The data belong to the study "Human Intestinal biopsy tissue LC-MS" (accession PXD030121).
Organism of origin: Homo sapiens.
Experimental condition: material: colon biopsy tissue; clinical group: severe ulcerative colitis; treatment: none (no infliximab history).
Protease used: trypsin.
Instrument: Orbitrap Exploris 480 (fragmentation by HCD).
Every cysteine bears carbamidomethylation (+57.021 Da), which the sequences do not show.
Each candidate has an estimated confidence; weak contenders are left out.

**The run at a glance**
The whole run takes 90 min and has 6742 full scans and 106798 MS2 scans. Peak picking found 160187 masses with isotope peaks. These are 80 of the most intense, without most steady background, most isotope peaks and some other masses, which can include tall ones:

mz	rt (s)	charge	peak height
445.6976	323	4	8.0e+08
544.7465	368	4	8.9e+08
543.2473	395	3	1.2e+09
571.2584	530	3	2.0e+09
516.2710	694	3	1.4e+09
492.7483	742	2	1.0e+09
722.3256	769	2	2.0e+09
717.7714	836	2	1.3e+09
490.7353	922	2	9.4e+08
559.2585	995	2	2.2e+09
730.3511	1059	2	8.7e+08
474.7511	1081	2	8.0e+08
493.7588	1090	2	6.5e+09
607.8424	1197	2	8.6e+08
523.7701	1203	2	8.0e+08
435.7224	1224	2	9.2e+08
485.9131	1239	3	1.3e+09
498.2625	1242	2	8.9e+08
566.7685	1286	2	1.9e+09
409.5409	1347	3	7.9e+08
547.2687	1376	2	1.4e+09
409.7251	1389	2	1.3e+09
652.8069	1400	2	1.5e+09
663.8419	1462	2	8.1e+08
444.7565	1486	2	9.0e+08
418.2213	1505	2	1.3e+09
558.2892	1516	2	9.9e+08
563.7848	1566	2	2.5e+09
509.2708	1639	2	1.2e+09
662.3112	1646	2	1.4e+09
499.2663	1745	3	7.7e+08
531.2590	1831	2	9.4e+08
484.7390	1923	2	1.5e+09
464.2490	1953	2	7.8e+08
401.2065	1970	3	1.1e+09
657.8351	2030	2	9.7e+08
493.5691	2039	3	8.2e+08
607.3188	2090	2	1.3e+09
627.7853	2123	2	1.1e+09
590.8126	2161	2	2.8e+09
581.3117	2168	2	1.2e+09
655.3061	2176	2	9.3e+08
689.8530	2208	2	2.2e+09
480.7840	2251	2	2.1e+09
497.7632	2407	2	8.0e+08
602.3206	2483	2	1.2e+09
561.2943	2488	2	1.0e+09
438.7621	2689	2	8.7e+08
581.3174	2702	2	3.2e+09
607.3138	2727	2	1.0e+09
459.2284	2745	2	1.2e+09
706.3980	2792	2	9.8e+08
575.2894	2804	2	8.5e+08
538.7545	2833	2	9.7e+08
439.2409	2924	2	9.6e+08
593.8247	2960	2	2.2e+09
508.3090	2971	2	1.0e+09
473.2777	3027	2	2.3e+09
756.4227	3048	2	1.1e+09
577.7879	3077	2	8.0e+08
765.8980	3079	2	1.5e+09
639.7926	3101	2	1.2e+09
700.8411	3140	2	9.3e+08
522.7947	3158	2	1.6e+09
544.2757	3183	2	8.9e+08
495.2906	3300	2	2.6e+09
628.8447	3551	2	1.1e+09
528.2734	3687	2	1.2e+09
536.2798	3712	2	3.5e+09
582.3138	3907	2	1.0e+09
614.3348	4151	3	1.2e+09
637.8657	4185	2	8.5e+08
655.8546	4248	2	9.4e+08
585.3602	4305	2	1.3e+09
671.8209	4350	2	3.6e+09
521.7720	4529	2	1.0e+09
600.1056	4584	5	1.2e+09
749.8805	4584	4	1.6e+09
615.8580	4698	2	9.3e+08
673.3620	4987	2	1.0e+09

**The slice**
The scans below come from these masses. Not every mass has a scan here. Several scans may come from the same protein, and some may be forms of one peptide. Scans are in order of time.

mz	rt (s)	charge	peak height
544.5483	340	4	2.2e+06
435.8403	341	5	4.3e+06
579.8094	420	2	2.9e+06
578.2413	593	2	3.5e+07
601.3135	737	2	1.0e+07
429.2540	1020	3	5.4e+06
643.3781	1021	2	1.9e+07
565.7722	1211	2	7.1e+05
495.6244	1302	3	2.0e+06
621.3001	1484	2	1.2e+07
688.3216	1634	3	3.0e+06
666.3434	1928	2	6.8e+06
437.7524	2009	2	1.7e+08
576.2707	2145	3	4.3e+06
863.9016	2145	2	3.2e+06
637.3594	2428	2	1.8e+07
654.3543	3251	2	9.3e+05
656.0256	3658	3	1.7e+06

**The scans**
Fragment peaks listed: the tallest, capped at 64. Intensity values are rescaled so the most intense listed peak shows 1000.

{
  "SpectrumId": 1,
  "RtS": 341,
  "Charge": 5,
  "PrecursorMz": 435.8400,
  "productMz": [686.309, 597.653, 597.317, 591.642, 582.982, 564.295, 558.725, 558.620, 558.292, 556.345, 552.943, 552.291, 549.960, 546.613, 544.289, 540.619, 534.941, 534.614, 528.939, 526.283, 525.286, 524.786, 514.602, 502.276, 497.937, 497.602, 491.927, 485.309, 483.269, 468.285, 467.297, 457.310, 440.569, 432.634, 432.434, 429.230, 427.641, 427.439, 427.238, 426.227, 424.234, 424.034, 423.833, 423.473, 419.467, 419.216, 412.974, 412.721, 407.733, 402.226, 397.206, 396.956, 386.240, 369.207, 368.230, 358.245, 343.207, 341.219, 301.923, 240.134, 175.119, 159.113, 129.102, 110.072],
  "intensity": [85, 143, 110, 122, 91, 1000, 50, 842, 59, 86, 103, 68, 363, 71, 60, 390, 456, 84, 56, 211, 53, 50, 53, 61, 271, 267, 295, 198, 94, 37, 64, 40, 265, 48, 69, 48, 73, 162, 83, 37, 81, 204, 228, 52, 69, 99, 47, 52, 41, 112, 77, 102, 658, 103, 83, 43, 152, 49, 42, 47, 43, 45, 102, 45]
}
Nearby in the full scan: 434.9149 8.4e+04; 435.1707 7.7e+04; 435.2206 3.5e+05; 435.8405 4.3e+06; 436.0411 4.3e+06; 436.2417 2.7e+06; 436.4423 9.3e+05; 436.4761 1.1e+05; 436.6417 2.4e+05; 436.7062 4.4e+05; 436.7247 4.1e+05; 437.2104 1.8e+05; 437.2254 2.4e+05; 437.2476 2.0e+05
Peptide matches:
1. KGTVVAEK[Carbamyl]DRPHEGTRPVR (prob. 0.80)
From: Coronin-1A (CORO1A, P31146), if the peptide is right
Matched peaks: y14^3 (564.295); b4 (386.240); y13^3 (540.619); y11^3 (440.569); b5 (485.309); y6^2 (343.207); y15^3 isotope (597.653); y10^3 (402.226); y15^3 (597.317); b6 (556.345); b4-H2O (368.230); parent-NH3^5 (432.434); b5-H2O (467.297); y9^2 isotope (525.286); y9^2 (524.786); parent-NH3^5 isotope (432.634); immonium H (110.072); y1 (175.119); a4 (358.245); y7^2 (407.733); a5 (457.310); b5-NH3 (468.285)

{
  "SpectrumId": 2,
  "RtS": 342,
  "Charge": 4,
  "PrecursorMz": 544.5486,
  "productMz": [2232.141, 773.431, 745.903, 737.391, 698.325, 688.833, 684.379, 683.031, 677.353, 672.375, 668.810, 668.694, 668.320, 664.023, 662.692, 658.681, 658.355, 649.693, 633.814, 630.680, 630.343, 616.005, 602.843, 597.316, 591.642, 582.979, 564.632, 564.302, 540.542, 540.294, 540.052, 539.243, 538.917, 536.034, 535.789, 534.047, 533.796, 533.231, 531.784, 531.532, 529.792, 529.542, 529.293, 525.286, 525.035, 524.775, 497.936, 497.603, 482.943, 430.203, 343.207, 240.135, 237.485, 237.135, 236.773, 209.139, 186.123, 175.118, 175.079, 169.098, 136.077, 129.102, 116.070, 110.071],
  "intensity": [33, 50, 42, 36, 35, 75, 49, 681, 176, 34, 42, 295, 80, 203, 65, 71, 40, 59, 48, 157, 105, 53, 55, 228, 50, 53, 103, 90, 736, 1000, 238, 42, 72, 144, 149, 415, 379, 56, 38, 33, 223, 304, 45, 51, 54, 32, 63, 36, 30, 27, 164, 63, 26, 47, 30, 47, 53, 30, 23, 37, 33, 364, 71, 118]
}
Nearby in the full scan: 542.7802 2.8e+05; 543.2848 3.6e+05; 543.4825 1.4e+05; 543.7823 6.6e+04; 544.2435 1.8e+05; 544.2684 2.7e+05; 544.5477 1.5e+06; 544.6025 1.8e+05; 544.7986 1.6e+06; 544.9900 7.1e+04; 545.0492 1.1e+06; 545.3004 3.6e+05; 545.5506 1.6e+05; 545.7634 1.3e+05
Peptide matches:
1. KGTVVAEK[Carbamyl]DRPHEGTRPVR (prob. 0.35)
From: Coronin-1A (CORO1A, P31146), if the peptide is right
Matched peaks: parent-NH3^4 (540.294); parent-NH3^4 isotope (540.542); y18^3 (683.031); parent-H2O^4 (540.052); y15^3 (597.316); y17^3 (664.023); y6^2 (343.207); y16^3 isotope (630.680); immonium H (110.071); y16^3 (630.343); b10^2 (564.302); b13^3 isotope (497.936); y10^2 (602.843); b2 (186.123); b13^2 (745.903); b2-NH3 (169.098); y12-NH3^2 (737.391); b13^3 (497.603); b12-H2O^2 (672.375); y1 (175.118)

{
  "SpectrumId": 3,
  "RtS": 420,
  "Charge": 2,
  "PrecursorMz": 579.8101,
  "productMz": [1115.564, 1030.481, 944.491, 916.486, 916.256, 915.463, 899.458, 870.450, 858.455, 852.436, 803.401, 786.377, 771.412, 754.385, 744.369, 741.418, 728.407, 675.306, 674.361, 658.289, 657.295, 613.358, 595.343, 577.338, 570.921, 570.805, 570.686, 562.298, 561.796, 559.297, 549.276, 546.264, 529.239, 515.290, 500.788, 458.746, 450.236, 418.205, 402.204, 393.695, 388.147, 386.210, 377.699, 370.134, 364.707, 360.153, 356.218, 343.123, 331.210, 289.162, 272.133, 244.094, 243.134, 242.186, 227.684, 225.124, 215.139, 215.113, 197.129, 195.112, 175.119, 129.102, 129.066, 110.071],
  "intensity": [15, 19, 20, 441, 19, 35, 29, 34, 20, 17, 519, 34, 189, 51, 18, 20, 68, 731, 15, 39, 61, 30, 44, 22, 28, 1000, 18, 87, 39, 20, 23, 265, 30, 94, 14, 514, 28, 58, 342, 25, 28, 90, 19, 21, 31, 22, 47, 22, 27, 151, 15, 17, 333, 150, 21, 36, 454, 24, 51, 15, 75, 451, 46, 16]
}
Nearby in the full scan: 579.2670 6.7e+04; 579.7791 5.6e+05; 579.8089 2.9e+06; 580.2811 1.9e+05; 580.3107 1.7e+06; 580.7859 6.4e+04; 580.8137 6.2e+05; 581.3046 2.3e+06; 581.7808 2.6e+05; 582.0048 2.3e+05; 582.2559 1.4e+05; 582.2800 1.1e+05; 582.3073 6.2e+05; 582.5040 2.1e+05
Peptide matches:
1. EILKEQENR (prob. 0.99)
From: Parkinson disease protein 7 (PARK7, Q99497)
Matched peaks: parent-H2O^2 (570.805); y5 (675.306); y6 (803.401); y7^2 (458.746); a2 (215.139); y7 (916.486); y6^2 (402.204); b2 (243.134); y4 (546.264); y2 (289.162); internal LK (242.186); y8^2 (515.290); y1 (175.119); y5-H2O (657.295); y3 (418.205); b3 (356.218); b5-H2O (595.343); b2-H2O (225.124); y6-NH3 (786.377); b7 (870.450); y4-NH3 (529.239); b5 (613.358); y7-NH3 (899.458); y7-NH3^2 (450.236); y6-NH3^2 (393.695); b6 (741.418); internal EN (244.094); y2-NH3 (272.133)

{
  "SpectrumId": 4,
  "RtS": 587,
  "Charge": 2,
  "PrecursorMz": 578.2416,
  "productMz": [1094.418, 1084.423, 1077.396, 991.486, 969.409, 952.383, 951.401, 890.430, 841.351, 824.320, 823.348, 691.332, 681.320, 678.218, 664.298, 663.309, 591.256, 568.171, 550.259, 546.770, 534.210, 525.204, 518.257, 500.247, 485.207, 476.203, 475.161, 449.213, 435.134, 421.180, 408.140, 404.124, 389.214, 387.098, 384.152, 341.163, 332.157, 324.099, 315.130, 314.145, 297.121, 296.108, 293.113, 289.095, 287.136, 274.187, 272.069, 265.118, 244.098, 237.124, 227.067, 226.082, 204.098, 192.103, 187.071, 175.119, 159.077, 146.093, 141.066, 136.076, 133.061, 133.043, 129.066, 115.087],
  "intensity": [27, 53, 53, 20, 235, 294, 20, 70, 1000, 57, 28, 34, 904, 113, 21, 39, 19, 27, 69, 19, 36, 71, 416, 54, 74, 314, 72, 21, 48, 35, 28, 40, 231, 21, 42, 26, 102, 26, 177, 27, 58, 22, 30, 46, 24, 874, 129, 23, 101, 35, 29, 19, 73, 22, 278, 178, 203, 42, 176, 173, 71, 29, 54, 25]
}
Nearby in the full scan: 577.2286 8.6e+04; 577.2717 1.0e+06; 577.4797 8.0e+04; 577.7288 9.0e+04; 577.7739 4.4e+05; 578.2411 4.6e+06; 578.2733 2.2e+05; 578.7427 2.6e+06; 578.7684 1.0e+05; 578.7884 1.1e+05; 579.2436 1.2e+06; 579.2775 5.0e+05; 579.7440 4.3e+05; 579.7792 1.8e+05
Peptide matches:
1. ADQCYEDVR (prob. 0.99)
From: Coronin-1A (CORO1A, P31146)
Matched peaks: y6 (841.351); y5 (681.320); y2 (274.187); y4 (518.257); y7-H2O^2 (476.203); y7-NH3 (952.383); b2 (187.071); y7 (969.409); y3 (389.214); a2 (159.077); y1 (175.119); b3 (315.130); immonium Y (136.076); y5-H2O^2 (332.157); y7^2 (485.207); b4 (475.161); b3-H2O (297.121); y6-NH3 (824.320); y4-H2O (500.247); internal QC (289.095); internal DQC (404.124); y5-H2O (663.309); y8-NH3^2 (534.210); y6^2 (421.180); internal YE (293.113); immonium C(cam) (133.043); y6-H2O (823.348); internal YED (408.140); internal CYED (568.171); internal CY (324.099); y5^2 (341.163); a3 (287.136); internal YE-CO (265.118); internal CY-CO (296.108); y5-NH3 (664.298); y7-H2O (951.401)

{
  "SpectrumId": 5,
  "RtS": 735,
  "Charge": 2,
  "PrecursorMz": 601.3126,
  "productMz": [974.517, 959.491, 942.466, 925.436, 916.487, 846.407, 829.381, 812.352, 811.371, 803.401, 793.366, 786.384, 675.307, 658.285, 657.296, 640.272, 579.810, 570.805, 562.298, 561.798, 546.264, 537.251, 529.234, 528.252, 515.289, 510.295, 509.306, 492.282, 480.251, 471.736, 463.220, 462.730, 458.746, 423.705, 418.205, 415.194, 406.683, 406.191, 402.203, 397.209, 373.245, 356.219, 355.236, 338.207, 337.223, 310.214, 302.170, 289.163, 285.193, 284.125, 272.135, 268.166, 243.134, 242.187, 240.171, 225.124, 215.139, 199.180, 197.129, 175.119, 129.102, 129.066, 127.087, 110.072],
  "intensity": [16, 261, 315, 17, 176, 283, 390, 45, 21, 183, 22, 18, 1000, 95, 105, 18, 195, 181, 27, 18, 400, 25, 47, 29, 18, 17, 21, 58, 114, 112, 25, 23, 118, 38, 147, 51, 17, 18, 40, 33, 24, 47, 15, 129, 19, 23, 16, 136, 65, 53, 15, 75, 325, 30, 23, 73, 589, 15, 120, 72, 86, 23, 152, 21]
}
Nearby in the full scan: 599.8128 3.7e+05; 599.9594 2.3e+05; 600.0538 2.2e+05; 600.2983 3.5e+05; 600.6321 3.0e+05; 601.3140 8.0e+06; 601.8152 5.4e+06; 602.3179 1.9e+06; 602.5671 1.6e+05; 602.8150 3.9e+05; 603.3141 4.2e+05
Against scan 3, the neutral mass is about 43.00 Da heavier. Shared peaks include that scan's b2, b3, y1, y2, y3, y4 and y5. Moved by the same mass, divided by the ion's charge: scan 3's y6 to 846.407, y6^2 to 423.705, y7 to 959.491, y7^2 to 480.251.
Peptide matches:
1. EILK[Carbamyl]EQENR (prob. 0.90)
From: Parkinson disease protein 7 (PARK7, Q99497)
Matched peaks: y5 (675.307); a2 (215.139); y4 (546.264); y6-NH3 (829.381); b2 (243.134); y7-NH3 (942.466); y6 (846.407); y7 (959.491); y3 (418.205); y2 (289.163); b3-H2O (338.207); y7^2 (480.251); y7-NH3^2 (471.736); y5-H2O (657.296); y5-NH3 (658.285); b2-H2O (225.124); y1 (175.119); internal LK[Carbamyl] (285.193); y6-NH3^2 (415.194); b3 (356.219); y4-NH3 (529.234); y6^2 (423.705); y4-H2O (528.252); b4-H2O (509.306); b4-NH3 (510.295); y2-NH3 (272.135)

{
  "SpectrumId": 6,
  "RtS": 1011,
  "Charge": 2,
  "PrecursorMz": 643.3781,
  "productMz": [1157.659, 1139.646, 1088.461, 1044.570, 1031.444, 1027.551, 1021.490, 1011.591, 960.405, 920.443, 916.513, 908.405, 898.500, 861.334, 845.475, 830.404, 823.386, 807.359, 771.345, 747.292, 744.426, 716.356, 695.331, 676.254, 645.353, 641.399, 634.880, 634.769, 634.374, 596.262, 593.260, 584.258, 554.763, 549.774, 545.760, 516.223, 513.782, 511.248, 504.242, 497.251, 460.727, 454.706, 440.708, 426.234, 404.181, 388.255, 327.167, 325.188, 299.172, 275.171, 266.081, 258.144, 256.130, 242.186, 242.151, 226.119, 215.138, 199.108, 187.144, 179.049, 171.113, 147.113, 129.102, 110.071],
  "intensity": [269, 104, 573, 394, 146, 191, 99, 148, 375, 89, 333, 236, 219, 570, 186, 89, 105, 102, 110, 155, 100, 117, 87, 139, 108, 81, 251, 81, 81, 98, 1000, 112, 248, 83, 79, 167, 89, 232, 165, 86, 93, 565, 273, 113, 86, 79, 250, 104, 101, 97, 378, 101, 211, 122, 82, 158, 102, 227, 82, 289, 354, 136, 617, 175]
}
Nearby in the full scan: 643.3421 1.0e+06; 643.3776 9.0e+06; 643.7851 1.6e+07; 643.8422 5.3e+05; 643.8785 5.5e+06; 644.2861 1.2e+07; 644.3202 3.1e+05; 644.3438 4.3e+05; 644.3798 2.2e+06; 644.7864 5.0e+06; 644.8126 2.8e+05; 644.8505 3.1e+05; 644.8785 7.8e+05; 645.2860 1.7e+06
Peptide matches:
1. KLQATVQELQK (prob. 0.99)
From: Coronin-1A (CORO1A, P31146)
Matched peaks: y1-H2O (129.102); y9 (1044.570); y8 (916.513); y10 (1157.659); b8 (898.500); y9-NH3 (1027.551); y7 (845.475); b9 (1011.591); y1 (147.113); b2 (242.186); y5 (645.353); b10 (1139.646); y2-NH3 (258.144); y6 (744.426); y2 (275.171); y9-H2O^2 (513.782); parent-H2O^2 (634.374); b6 (641.399); y3 (388.255)

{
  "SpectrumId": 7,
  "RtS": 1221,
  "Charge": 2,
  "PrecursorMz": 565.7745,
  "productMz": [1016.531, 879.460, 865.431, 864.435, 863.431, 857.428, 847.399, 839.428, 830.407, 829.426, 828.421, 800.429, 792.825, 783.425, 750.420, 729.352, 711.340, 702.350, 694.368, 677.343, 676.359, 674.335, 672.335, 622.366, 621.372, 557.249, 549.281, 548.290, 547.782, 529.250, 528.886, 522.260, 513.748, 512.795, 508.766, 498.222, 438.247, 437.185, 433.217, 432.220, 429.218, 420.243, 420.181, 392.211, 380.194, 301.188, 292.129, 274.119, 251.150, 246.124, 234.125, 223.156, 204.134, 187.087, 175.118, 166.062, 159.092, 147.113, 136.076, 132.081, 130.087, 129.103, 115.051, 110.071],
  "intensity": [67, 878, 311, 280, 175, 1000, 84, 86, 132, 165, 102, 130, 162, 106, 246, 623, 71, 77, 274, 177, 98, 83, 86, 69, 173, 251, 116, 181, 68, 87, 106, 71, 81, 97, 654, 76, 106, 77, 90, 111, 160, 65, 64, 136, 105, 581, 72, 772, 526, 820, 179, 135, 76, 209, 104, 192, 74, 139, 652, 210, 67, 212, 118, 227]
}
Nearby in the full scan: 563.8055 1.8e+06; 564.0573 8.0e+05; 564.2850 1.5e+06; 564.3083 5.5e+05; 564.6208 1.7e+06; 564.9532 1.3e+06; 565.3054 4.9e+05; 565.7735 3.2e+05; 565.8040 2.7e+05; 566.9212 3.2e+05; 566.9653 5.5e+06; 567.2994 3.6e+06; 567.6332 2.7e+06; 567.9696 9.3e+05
Peptide matches:
1. SWYQQHPGK (prob. 0.99)
From: Immunoglobulin lambda variable 2-11 (IGLV2-11, P01706) (or a close relative)
Matched peaks: y7 (857.428); a2 (246.124); b2 (274.119); immonium Y (136.076); y3 (301.188); y6 (694.368); internal YQQH (557.249); immonium H (110.071); y1-H2O (129.103); y6-NH3 (677.343); y7^2 (429.218); y1 (147.113); y5-NH3 (549.281); y4 (438.247); y8-NH3^2 (513.748); b3 (437.185); y2 (204.134); immonium W (159.092); internal YQ (292.129); y8^2 (522.260); y1-NH3 (130.087)

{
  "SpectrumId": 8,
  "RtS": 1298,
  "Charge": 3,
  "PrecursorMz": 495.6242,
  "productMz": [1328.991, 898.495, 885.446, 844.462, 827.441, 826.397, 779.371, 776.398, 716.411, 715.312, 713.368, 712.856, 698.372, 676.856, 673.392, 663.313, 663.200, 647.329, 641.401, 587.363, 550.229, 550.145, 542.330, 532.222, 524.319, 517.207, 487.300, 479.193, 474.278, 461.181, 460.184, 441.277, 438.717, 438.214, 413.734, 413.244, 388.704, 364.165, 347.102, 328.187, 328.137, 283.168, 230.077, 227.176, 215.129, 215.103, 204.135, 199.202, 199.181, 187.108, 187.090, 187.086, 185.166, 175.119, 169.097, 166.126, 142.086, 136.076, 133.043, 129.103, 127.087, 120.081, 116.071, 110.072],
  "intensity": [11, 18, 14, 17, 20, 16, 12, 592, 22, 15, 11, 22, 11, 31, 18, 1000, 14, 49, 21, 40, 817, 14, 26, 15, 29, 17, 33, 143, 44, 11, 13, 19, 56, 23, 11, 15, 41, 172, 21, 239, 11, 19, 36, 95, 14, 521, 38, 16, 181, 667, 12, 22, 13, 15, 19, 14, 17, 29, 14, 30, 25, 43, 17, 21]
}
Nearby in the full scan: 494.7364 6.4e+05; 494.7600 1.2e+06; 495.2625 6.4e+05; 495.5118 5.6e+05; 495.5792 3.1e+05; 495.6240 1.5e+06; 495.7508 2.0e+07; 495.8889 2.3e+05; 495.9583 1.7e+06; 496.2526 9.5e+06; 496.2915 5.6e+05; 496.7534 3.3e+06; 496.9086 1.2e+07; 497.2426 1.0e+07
Peptide matches:
1. KLQATVQELQK[Carbamyl]R (prob. 0.40)
From: Coronin-1A (CORO1A, P31146), if the peptide is right
Matched peaks: y3 (474.278); y4 (587.363); b5-H2O (524.319); b5 (542.330); y5 (716.411); b6 (641.401); y6-NH3 (827.441); b4 (441.277); b8 (898.495); y6 (844.462); y1 (175.119); y6-H2O^2 (413.734)

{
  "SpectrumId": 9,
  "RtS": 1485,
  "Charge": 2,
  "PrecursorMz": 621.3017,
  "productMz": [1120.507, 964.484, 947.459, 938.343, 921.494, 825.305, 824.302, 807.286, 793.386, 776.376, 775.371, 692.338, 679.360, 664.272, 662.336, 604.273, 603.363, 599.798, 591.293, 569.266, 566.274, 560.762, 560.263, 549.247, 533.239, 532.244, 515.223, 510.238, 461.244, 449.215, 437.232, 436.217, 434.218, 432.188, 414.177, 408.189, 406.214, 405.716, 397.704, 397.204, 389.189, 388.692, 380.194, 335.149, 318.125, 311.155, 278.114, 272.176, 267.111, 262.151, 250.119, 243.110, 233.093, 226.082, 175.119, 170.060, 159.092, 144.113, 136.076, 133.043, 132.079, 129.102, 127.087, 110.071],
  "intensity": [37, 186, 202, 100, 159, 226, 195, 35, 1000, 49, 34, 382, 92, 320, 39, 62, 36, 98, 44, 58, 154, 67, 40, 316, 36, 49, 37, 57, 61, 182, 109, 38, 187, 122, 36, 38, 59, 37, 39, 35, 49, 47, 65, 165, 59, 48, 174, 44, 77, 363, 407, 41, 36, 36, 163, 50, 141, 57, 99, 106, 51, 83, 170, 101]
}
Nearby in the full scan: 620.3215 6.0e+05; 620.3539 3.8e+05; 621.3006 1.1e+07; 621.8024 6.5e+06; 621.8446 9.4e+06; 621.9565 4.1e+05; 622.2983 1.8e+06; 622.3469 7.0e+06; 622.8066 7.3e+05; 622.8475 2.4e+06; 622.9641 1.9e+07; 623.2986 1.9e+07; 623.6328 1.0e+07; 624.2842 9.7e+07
Peptide matches:
1. NYK[Carbamyl]TAPFDSR (prob. 0.90)
From: Cytochrome c oxidase subunit 6B1 (COX6B1, P14854)
Matched peaks: y7 (793.386); a2 (250.119); y6 (692.338); y2 (262.151); y8-NH3 (947.459); y8 (964.484); b3 (449.215); b2 (278.114); y1 (175.119); b3-NH3 (432.188); immonium Y (136.076); b5-NH3 (604.273); b5^2 (311.155); internal YK[Carbamyl]T (436.217); b4-NH3 (533.239); y7-H2O (775.371)

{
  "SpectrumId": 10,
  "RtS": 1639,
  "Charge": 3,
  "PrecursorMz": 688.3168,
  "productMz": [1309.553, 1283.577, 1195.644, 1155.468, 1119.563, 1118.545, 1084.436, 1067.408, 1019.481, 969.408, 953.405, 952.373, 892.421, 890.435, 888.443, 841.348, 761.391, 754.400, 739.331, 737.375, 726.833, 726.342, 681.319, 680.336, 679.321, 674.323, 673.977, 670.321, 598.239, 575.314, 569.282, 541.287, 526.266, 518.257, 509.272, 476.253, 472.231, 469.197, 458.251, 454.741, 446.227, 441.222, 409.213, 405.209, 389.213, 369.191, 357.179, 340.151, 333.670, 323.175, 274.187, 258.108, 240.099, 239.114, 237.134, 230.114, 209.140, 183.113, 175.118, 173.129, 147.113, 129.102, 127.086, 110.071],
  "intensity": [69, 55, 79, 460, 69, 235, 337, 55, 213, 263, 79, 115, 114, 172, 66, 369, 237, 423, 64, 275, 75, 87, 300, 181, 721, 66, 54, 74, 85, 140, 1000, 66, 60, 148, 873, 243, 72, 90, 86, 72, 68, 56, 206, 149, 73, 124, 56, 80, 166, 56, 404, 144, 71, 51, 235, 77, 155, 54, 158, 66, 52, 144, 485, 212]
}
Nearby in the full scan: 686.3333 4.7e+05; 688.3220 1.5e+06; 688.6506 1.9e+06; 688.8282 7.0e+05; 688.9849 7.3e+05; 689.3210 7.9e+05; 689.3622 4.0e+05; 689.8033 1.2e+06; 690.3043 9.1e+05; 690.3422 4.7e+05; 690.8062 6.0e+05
Relative to scan 4, the neutral mass is about 907.46 Da heavier. Shared peaks include that scan's y1, y2, y3, y4, y5, y6 and y7.
Peptide matches:
1. HVFGQPAK[Carbamyl]ADQCYEDVR (prob. 0.90)
From: Coronin-1A (CORO1A, P31146)
Matched peaks: b5 (569.282); y9 (1155.468); y2 (274.187); y6 (841.348); y8 (1084.436); y5 (681.319); b7 (737.375); y7 (969.408); b2 (237.134); immonium H (110.071); b6^2 (333.670); y1 (175.118); a2 (209.140); y4 (518.257); b7^2 (369.191); y7-NH3 (952.373); y3 (389.213); b8^2 (454.741); y10-NH3 (1309.553); b8-NH3^2 (446.227); a5 (541.287); y12-NH3^2 (739.331); b4 (441.222); y8-NH3 (1067.408)

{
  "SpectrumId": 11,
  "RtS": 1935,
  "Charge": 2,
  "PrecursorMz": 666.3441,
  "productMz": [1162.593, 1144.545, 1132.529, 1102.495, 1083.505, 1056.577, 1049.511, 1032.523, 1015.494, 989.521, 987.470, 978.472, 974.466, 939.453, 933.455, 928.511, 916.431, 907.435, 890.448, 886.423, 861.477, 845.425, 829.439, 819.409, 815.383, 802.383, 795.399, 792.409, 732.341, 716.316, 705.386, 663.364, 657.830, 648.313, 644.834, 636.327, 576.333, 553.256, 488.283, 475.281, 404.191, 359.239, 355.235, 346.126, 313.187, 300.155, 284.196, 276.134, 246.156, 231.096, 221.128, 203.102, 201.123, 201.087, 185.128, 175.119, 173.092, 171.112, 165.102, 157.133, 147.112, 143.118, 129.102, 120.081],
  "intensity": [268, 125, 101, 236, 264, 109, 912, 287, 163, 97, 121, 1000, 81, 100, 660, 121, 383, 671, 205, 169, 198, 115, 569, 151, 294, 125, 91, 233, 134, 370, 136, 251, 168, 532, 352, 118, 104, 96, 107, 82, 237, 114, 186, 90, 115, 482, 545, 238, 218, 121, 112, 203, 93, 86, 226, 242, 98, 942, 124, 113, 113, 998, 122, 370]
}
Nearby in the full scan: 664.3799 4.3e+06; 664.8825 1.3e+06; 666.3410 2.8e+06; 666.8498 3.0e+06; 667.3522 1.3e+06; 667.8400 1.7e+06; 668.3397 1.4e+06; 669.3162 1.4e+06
Peptide matches:
1. GLEVNK[Carbamyl]CEIAR (prob. 0.90)
From: Coronin-1A (CORO1A, P31146)
Matched peaks: a2 (143.118); b2 (171.112); y7 (933.455); y5 (648.313); b3 (300.155); y7-NH3 (916.431); y8 (1032.523); y1 (175.119); y2 (246.156); parent-NH3^2 (657.830); y8-NH3 (1015.494); y6 (819.409); y6-NH3 (802.383); y9-NH3 (1144.545); y3 (359.239); y4 (488.283)

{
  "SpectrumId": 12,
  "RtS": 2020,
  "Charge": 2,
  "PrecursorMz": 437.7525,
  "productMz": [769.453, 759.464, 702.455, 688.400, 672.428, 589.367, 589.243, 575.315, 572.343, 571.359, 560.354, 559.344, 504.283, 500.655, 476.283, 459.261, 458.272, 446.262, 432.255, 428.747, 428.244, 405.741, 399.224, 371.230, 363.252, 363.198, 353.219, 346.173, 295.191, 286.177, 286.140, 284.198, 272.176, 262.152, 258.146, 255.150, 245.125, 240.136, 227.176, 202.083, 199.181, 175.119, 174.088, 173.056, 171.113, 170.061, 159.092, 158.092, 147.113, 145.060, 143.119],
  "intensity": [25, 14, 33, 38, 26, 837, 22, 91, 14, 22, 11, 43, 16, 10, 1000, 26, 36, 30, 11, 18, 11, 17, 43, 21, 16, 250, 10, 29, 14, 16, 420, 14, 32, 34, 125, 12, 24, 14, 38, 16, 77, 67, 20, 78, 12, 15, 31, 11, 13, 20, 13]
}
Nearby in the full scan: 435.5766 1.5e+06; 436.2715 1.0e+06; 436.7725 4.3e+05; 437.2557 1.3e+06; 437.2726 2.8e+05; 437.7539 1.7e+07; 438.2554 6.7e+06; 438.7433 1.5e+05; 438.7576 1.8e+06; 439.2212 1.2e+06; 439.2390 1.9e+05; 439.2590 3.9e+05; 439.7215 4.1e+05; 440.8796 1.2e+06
Peptide matches:
1. DGLILTSR (prob. 0.99)
From: Parkinson disease protein 7 (PARK7, Q99497)
Matched peaks: y4 (476.283); y5 (589.367); b3 (286.140); y3 (363.198); a3 (258.146); b2 (173.056); internal LI-CO (199.181); y1 (175.119); b4 (399.224); internal LI (227.176); y4-H2O (458.272); y2 (262.152); y6 (702.455); y3-NH3 (346.173); y4-NH3 (459.261); y2-NH3 (245.125); y5-H2O (571.359); y7-H2O^2 (371.230); a2 (145.060); parent-H2O^2 (428.747); y7 (759.464); y5^2 (295.191); internal GLI (284.198); y5-NH3 (572.343); internal GL-CO (143.119); internal GL (171.113); y1-NH3 (158.092)

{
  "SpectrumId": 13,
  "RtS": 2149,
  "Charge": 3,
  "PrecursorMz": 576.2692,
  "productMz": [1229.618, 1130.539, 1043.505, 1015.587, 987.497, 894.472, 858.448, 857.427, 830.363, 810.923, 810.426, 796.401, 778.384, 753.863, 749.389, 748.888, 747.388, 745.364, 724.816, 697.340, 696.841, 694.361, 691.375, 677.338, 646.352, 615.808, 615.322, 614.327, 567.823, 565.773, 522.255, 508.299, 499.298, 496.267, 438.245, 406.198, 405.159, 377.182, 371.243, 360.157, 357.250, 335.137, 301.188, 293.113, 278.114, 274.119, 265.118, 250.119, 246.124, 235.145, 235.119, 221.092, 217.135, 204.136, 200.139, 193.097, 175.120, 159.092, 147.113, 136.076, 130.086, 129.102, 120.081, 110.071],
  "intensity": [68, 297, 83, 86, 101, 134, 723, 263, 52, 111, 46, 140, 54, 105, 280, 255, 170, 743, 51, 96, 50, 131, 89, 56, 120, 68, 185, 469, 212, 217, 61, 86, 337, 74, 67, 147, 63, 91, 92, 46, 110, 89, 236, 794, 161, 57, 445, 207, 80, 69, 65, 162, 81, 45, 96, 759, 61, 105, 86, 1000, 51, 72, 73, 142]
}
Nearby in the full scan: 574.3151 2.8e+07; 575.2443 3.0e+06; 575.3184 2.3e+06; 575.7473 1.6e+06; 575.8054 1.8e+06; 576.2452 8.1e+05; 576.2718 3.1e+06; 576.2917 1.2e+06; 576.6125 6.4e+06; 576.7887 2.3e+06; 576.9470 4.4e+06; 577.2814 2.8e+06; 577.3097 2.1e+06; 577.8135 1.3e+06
Against scan 7, the neutral mass is about 596.25 Da heavier. Shared peaks include scan 7's y1, y2, y3, y4, y6, y7 and y8^2.
Peptide matches:
1. GYNYVSWYQQHPGK (prob. 0.99)
From: Immunoglobulin lambda variable 2-11 (IGLV2-11, P01706) (or a close relative)
Matched peaks: immonium Y (136.076); a2 (193.097); y9 (1130.539); y7 (857.427); y3 (301.188); y9^2 (565.773); b2 (221.092); immonium H (110.071); y6 (694.361); y12^2 (753.863); immonium W (159.092); internal NYV (377.182); b3 (335.137); y1 (147.113); y8 (1043.505); y1-H2O (129.102); y10 (1229.618); y4 (438.245); y8^2 (522.255); y6-NH3 (677.338); y1-NH3 (130.086); y11^2 (696.841); y2 (204.136)

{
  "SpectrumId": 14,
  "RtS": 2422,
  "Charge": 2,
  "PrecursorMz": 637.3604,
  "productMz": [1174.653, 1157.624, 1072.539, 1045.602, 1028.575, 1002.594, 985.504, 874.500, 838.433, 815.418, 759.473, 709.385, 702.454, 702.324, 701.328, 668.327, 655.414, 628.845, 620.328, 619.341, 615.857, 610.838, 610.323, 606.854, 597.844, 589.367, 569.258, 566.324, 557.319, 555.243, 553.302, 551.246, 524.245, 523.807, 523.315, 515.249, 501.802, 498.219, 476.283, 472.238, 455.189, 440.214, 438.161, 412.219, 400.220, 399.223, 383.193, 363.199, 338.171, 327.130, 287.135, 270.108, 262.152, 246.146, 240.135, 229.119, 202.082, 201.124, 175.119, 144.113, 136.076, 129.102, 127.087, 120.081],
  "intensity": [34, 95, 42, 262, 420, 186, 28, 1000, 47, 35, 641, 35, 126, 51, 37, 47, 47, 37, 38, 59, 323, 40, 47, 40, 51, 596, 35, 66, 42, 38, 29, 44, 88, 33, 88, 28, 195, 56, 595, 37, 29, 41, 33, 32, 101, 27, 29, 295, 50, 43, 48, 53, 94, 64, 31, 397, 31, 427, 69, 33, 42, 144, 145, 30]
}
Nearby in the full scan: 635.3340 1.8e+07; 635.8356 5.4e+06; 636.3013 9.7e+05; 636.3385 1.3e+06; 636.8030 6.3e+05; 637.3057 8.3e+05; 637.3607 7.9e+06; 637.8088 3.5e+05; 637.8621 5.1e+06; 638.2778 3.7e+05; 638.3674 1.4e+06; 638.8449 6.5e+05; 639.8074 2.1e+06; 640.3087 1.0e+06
Compared with scan 12, the neutral mass is about 399.22 Da heavier. Shared peaks include that scan's y1, y2, y3, y4, y5, y6 and y7.
Peptide matches:
1. VEK[Carbamyl]DGLILTSR (prob. 0.85)
From: Parkinson disease protein 7 (PARK7, Q99497)
Matched peaks: y8 (874.500); y7 (759.473); y5 (589.367); y4 (476.283); a2 (201.124); y9-NH3 (1028.575); b2 (229.119); y3 (363.199); y9 (1045.602); y6 (702.454); b3 (400.220); y10-NH3 (1157.624); y2 (262.152); y1 (175.119); b4-NH3 (498.219); internal K[Carbamyl]D (287.135); b6-NH3 (668.327); b5-NH3 (555.243); parent-NH3^2 (628.845); y10 (1174.653); b3-NH3 (383.193); b4 (515.249); internal DGLI (399.223)

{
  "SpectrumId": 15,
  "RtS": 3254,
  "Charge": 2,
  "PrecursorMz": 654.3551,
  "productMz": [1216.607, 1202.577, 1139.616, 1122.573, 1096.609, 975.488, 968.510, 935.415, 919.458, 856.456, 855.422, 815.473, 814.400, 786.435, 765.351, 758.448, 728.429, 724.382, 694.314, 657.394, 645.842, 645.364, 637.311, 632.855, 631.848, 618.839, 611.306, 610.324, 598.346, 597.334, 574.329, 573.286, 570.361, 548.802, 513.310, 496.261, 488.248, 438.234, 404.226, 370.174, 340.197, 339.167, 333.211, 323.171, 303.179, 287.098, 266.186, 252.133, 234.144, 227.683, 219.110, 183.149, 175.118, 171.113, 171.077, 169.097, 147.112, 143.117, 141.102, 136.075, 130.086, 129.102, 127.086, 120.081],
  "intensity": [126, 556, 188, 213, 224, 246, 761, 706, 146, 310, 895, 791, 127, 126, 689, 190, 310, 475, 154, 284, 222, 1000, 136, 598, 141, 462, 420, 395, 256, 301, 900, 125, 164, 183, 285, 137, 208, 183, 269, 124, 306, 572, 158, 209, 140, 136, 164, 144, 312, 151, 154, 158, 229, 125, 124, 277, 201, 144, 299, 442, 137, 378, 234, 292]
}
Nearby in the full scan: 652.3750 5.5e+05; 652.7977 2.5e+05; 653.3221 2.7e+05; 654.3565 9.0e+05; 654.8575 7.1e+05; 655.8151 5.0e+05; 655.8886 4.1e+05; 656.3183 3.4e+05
Peptide matches:
1. APK[Carbamyl]LMIYDVSK (prob. 0.85)
From: Immunoglobulin lambda variable 2-11 (IGLV2-11, P01706)
Matched peaks: y7 (855.422); y8 (968.510); y6 (724.382); y10^2 (618.839); immonium Y (136.075); y5 (611.306); y10-NH3^2 (610.324); y1-H2O (129.102); y2 (234.144); b3 (340.197); a2 (141.102); b2 (169.097); b8 (975.488); parent-NH3^2 (645.842); y9-NH3 (1122.573); b3-NH3 (323.171); b8^2 (488.248); y1 (147.112); y9 (1139.616); y3 (333.211); y1-NH3 (130.086)

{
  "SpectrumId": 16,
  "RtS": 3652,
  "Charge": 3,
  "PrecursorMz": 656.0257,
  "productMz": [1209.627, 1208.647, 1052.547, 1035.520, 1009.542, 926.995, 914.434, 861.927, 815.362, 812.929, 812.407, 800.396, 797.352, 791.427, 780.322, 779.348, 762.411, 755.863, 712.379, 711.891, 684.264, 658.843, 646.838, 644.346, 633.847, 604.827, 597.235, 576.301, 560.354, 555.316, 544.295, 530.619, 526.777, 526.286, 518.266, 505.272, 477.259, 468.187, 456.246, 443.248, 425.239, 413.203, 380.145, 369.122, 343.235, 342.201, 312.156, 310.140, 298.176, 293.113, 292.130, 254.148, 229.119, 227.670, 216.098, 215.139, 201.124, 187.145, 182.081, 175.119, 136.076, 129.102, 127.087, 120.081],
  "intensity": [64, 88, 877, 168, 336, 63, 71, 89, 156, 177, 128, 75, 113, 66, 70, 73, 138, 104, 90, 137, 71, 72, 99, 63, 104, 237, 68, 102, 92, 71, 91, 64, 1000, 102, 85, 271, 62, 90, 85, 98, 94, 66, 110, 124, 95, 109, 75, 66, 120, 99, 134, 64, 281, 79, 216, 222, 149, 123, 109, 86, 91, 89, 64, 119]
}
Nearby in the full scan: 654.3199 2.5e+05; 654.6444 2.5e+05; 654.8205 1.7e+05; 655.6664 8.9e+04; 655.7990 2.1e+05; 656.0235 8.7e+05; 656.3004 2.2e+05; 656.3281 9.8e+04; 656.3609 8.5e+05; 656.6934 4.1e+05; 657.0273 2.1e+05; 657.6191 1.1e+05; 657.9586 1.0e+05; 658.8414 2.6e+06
Peptide matches:
1. LDITTLTGVPEEHIK[Carbamyl]TR (prob. 0.85)
From: NADH dehydrogenase [ubiquinone] iron-sulfur protein 4, mitochondrial (NDUFS4, O43181)
Matched peaks: y8^2 (526.777); y8 (1052.547); b2 (229.119); y10^2 (604.827); internal IT (215.139); y14^2 (812.929); y8-NH3 (1035.520); a2 (201.124); y13^2 (762.411); y12^2 (711.891); internal IT-CO (187.145); b3 (342.201); b5-H2O (526.286); y9^2 (576.301); y11-NH3^2 (646.838); b4 (443.248); b4-H2O (425.239); y4 (560.354); b5 (544.295); y10 (1208.647); y1 (175.119); y8-NH3^2 (518.266); internal GVP (254.148); y16^2 (926.995)

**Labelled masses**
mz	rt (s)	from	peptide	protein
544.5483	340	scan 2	KGTVVAEK[Carbamyl]DRPHEGTRPVR (only a guess)	CORO1A, if the peptide is right
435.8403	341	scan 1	KGTVVAEK[Carbamyl]DRPHEGTRPVR (uncertain)	CORO1A, if the peptide is right
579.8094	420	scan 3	EILKEQENR	PARK7
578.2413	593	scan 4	ADQCYEDVR	CORO1A
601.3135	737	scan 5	EILK[Carbamyl]EQENR	PARK7
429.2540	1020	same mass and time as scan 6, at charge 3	KLQATVQELQK	CORO1A
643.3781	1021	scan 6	KLQATVQELQK	CORO1A
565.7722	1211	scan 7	SWYQQHPGK	IGLV2-11 (or a close relative)
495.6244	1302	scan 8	KLQATVQELQK[Carbamyl]R (only a guess)	CORO1A, if the peptide is right
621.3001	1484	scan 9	NYK[Carbamyl]TAPFDSR	COX6B1
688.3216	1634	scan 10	HVFGQPAK[Carbamyl]ADQCYEDVR	CORO1A
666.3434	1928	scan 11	GLEVNK[Carbamyl]CEIAR	CORO1A
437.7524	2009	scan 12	DGLILTSR	PARK7
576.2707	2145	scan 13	GYNYVSWYQQHPGK	IGLV2-11 (or a close relative)
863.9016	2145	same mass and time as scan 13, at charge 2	GYNYVSWYQQHPGK	IGLV2-11 (or a close relative)
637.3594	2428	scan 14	VEK[Carbamyl]DGLILTSR	PARK7
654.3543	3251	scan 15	APK[Carbamyl]LMIYDVSK	IGLV2-11
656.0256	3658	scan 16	LDITTLTGVPEEHIK[Carbamyl]TR	NDUFS4

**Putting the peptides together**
- Scans 3, 5, 12 and 14: 3 peptides of Parkinson disease protein 7 (PARK7, Q99497). These scans cover residues 90-98 and 146-156 of its 189 residues.
- Scans 4, 6, 10 and 11: 4 peptides of Coronin-1A (CORO1A, P31146). These scans cover residues 13-29, 326-336 and 439-449 of its 461 residues. Scans 1, 2 and 8 may belong here too.
- Scans 7, 13 and 15: 3 peptides of Immunoglobulin lambda variable 2-11 (IGLV2-11, P01706). These scans cover residues 50-74 of its 119 residues. 2 of the peptides could also come from a close relative.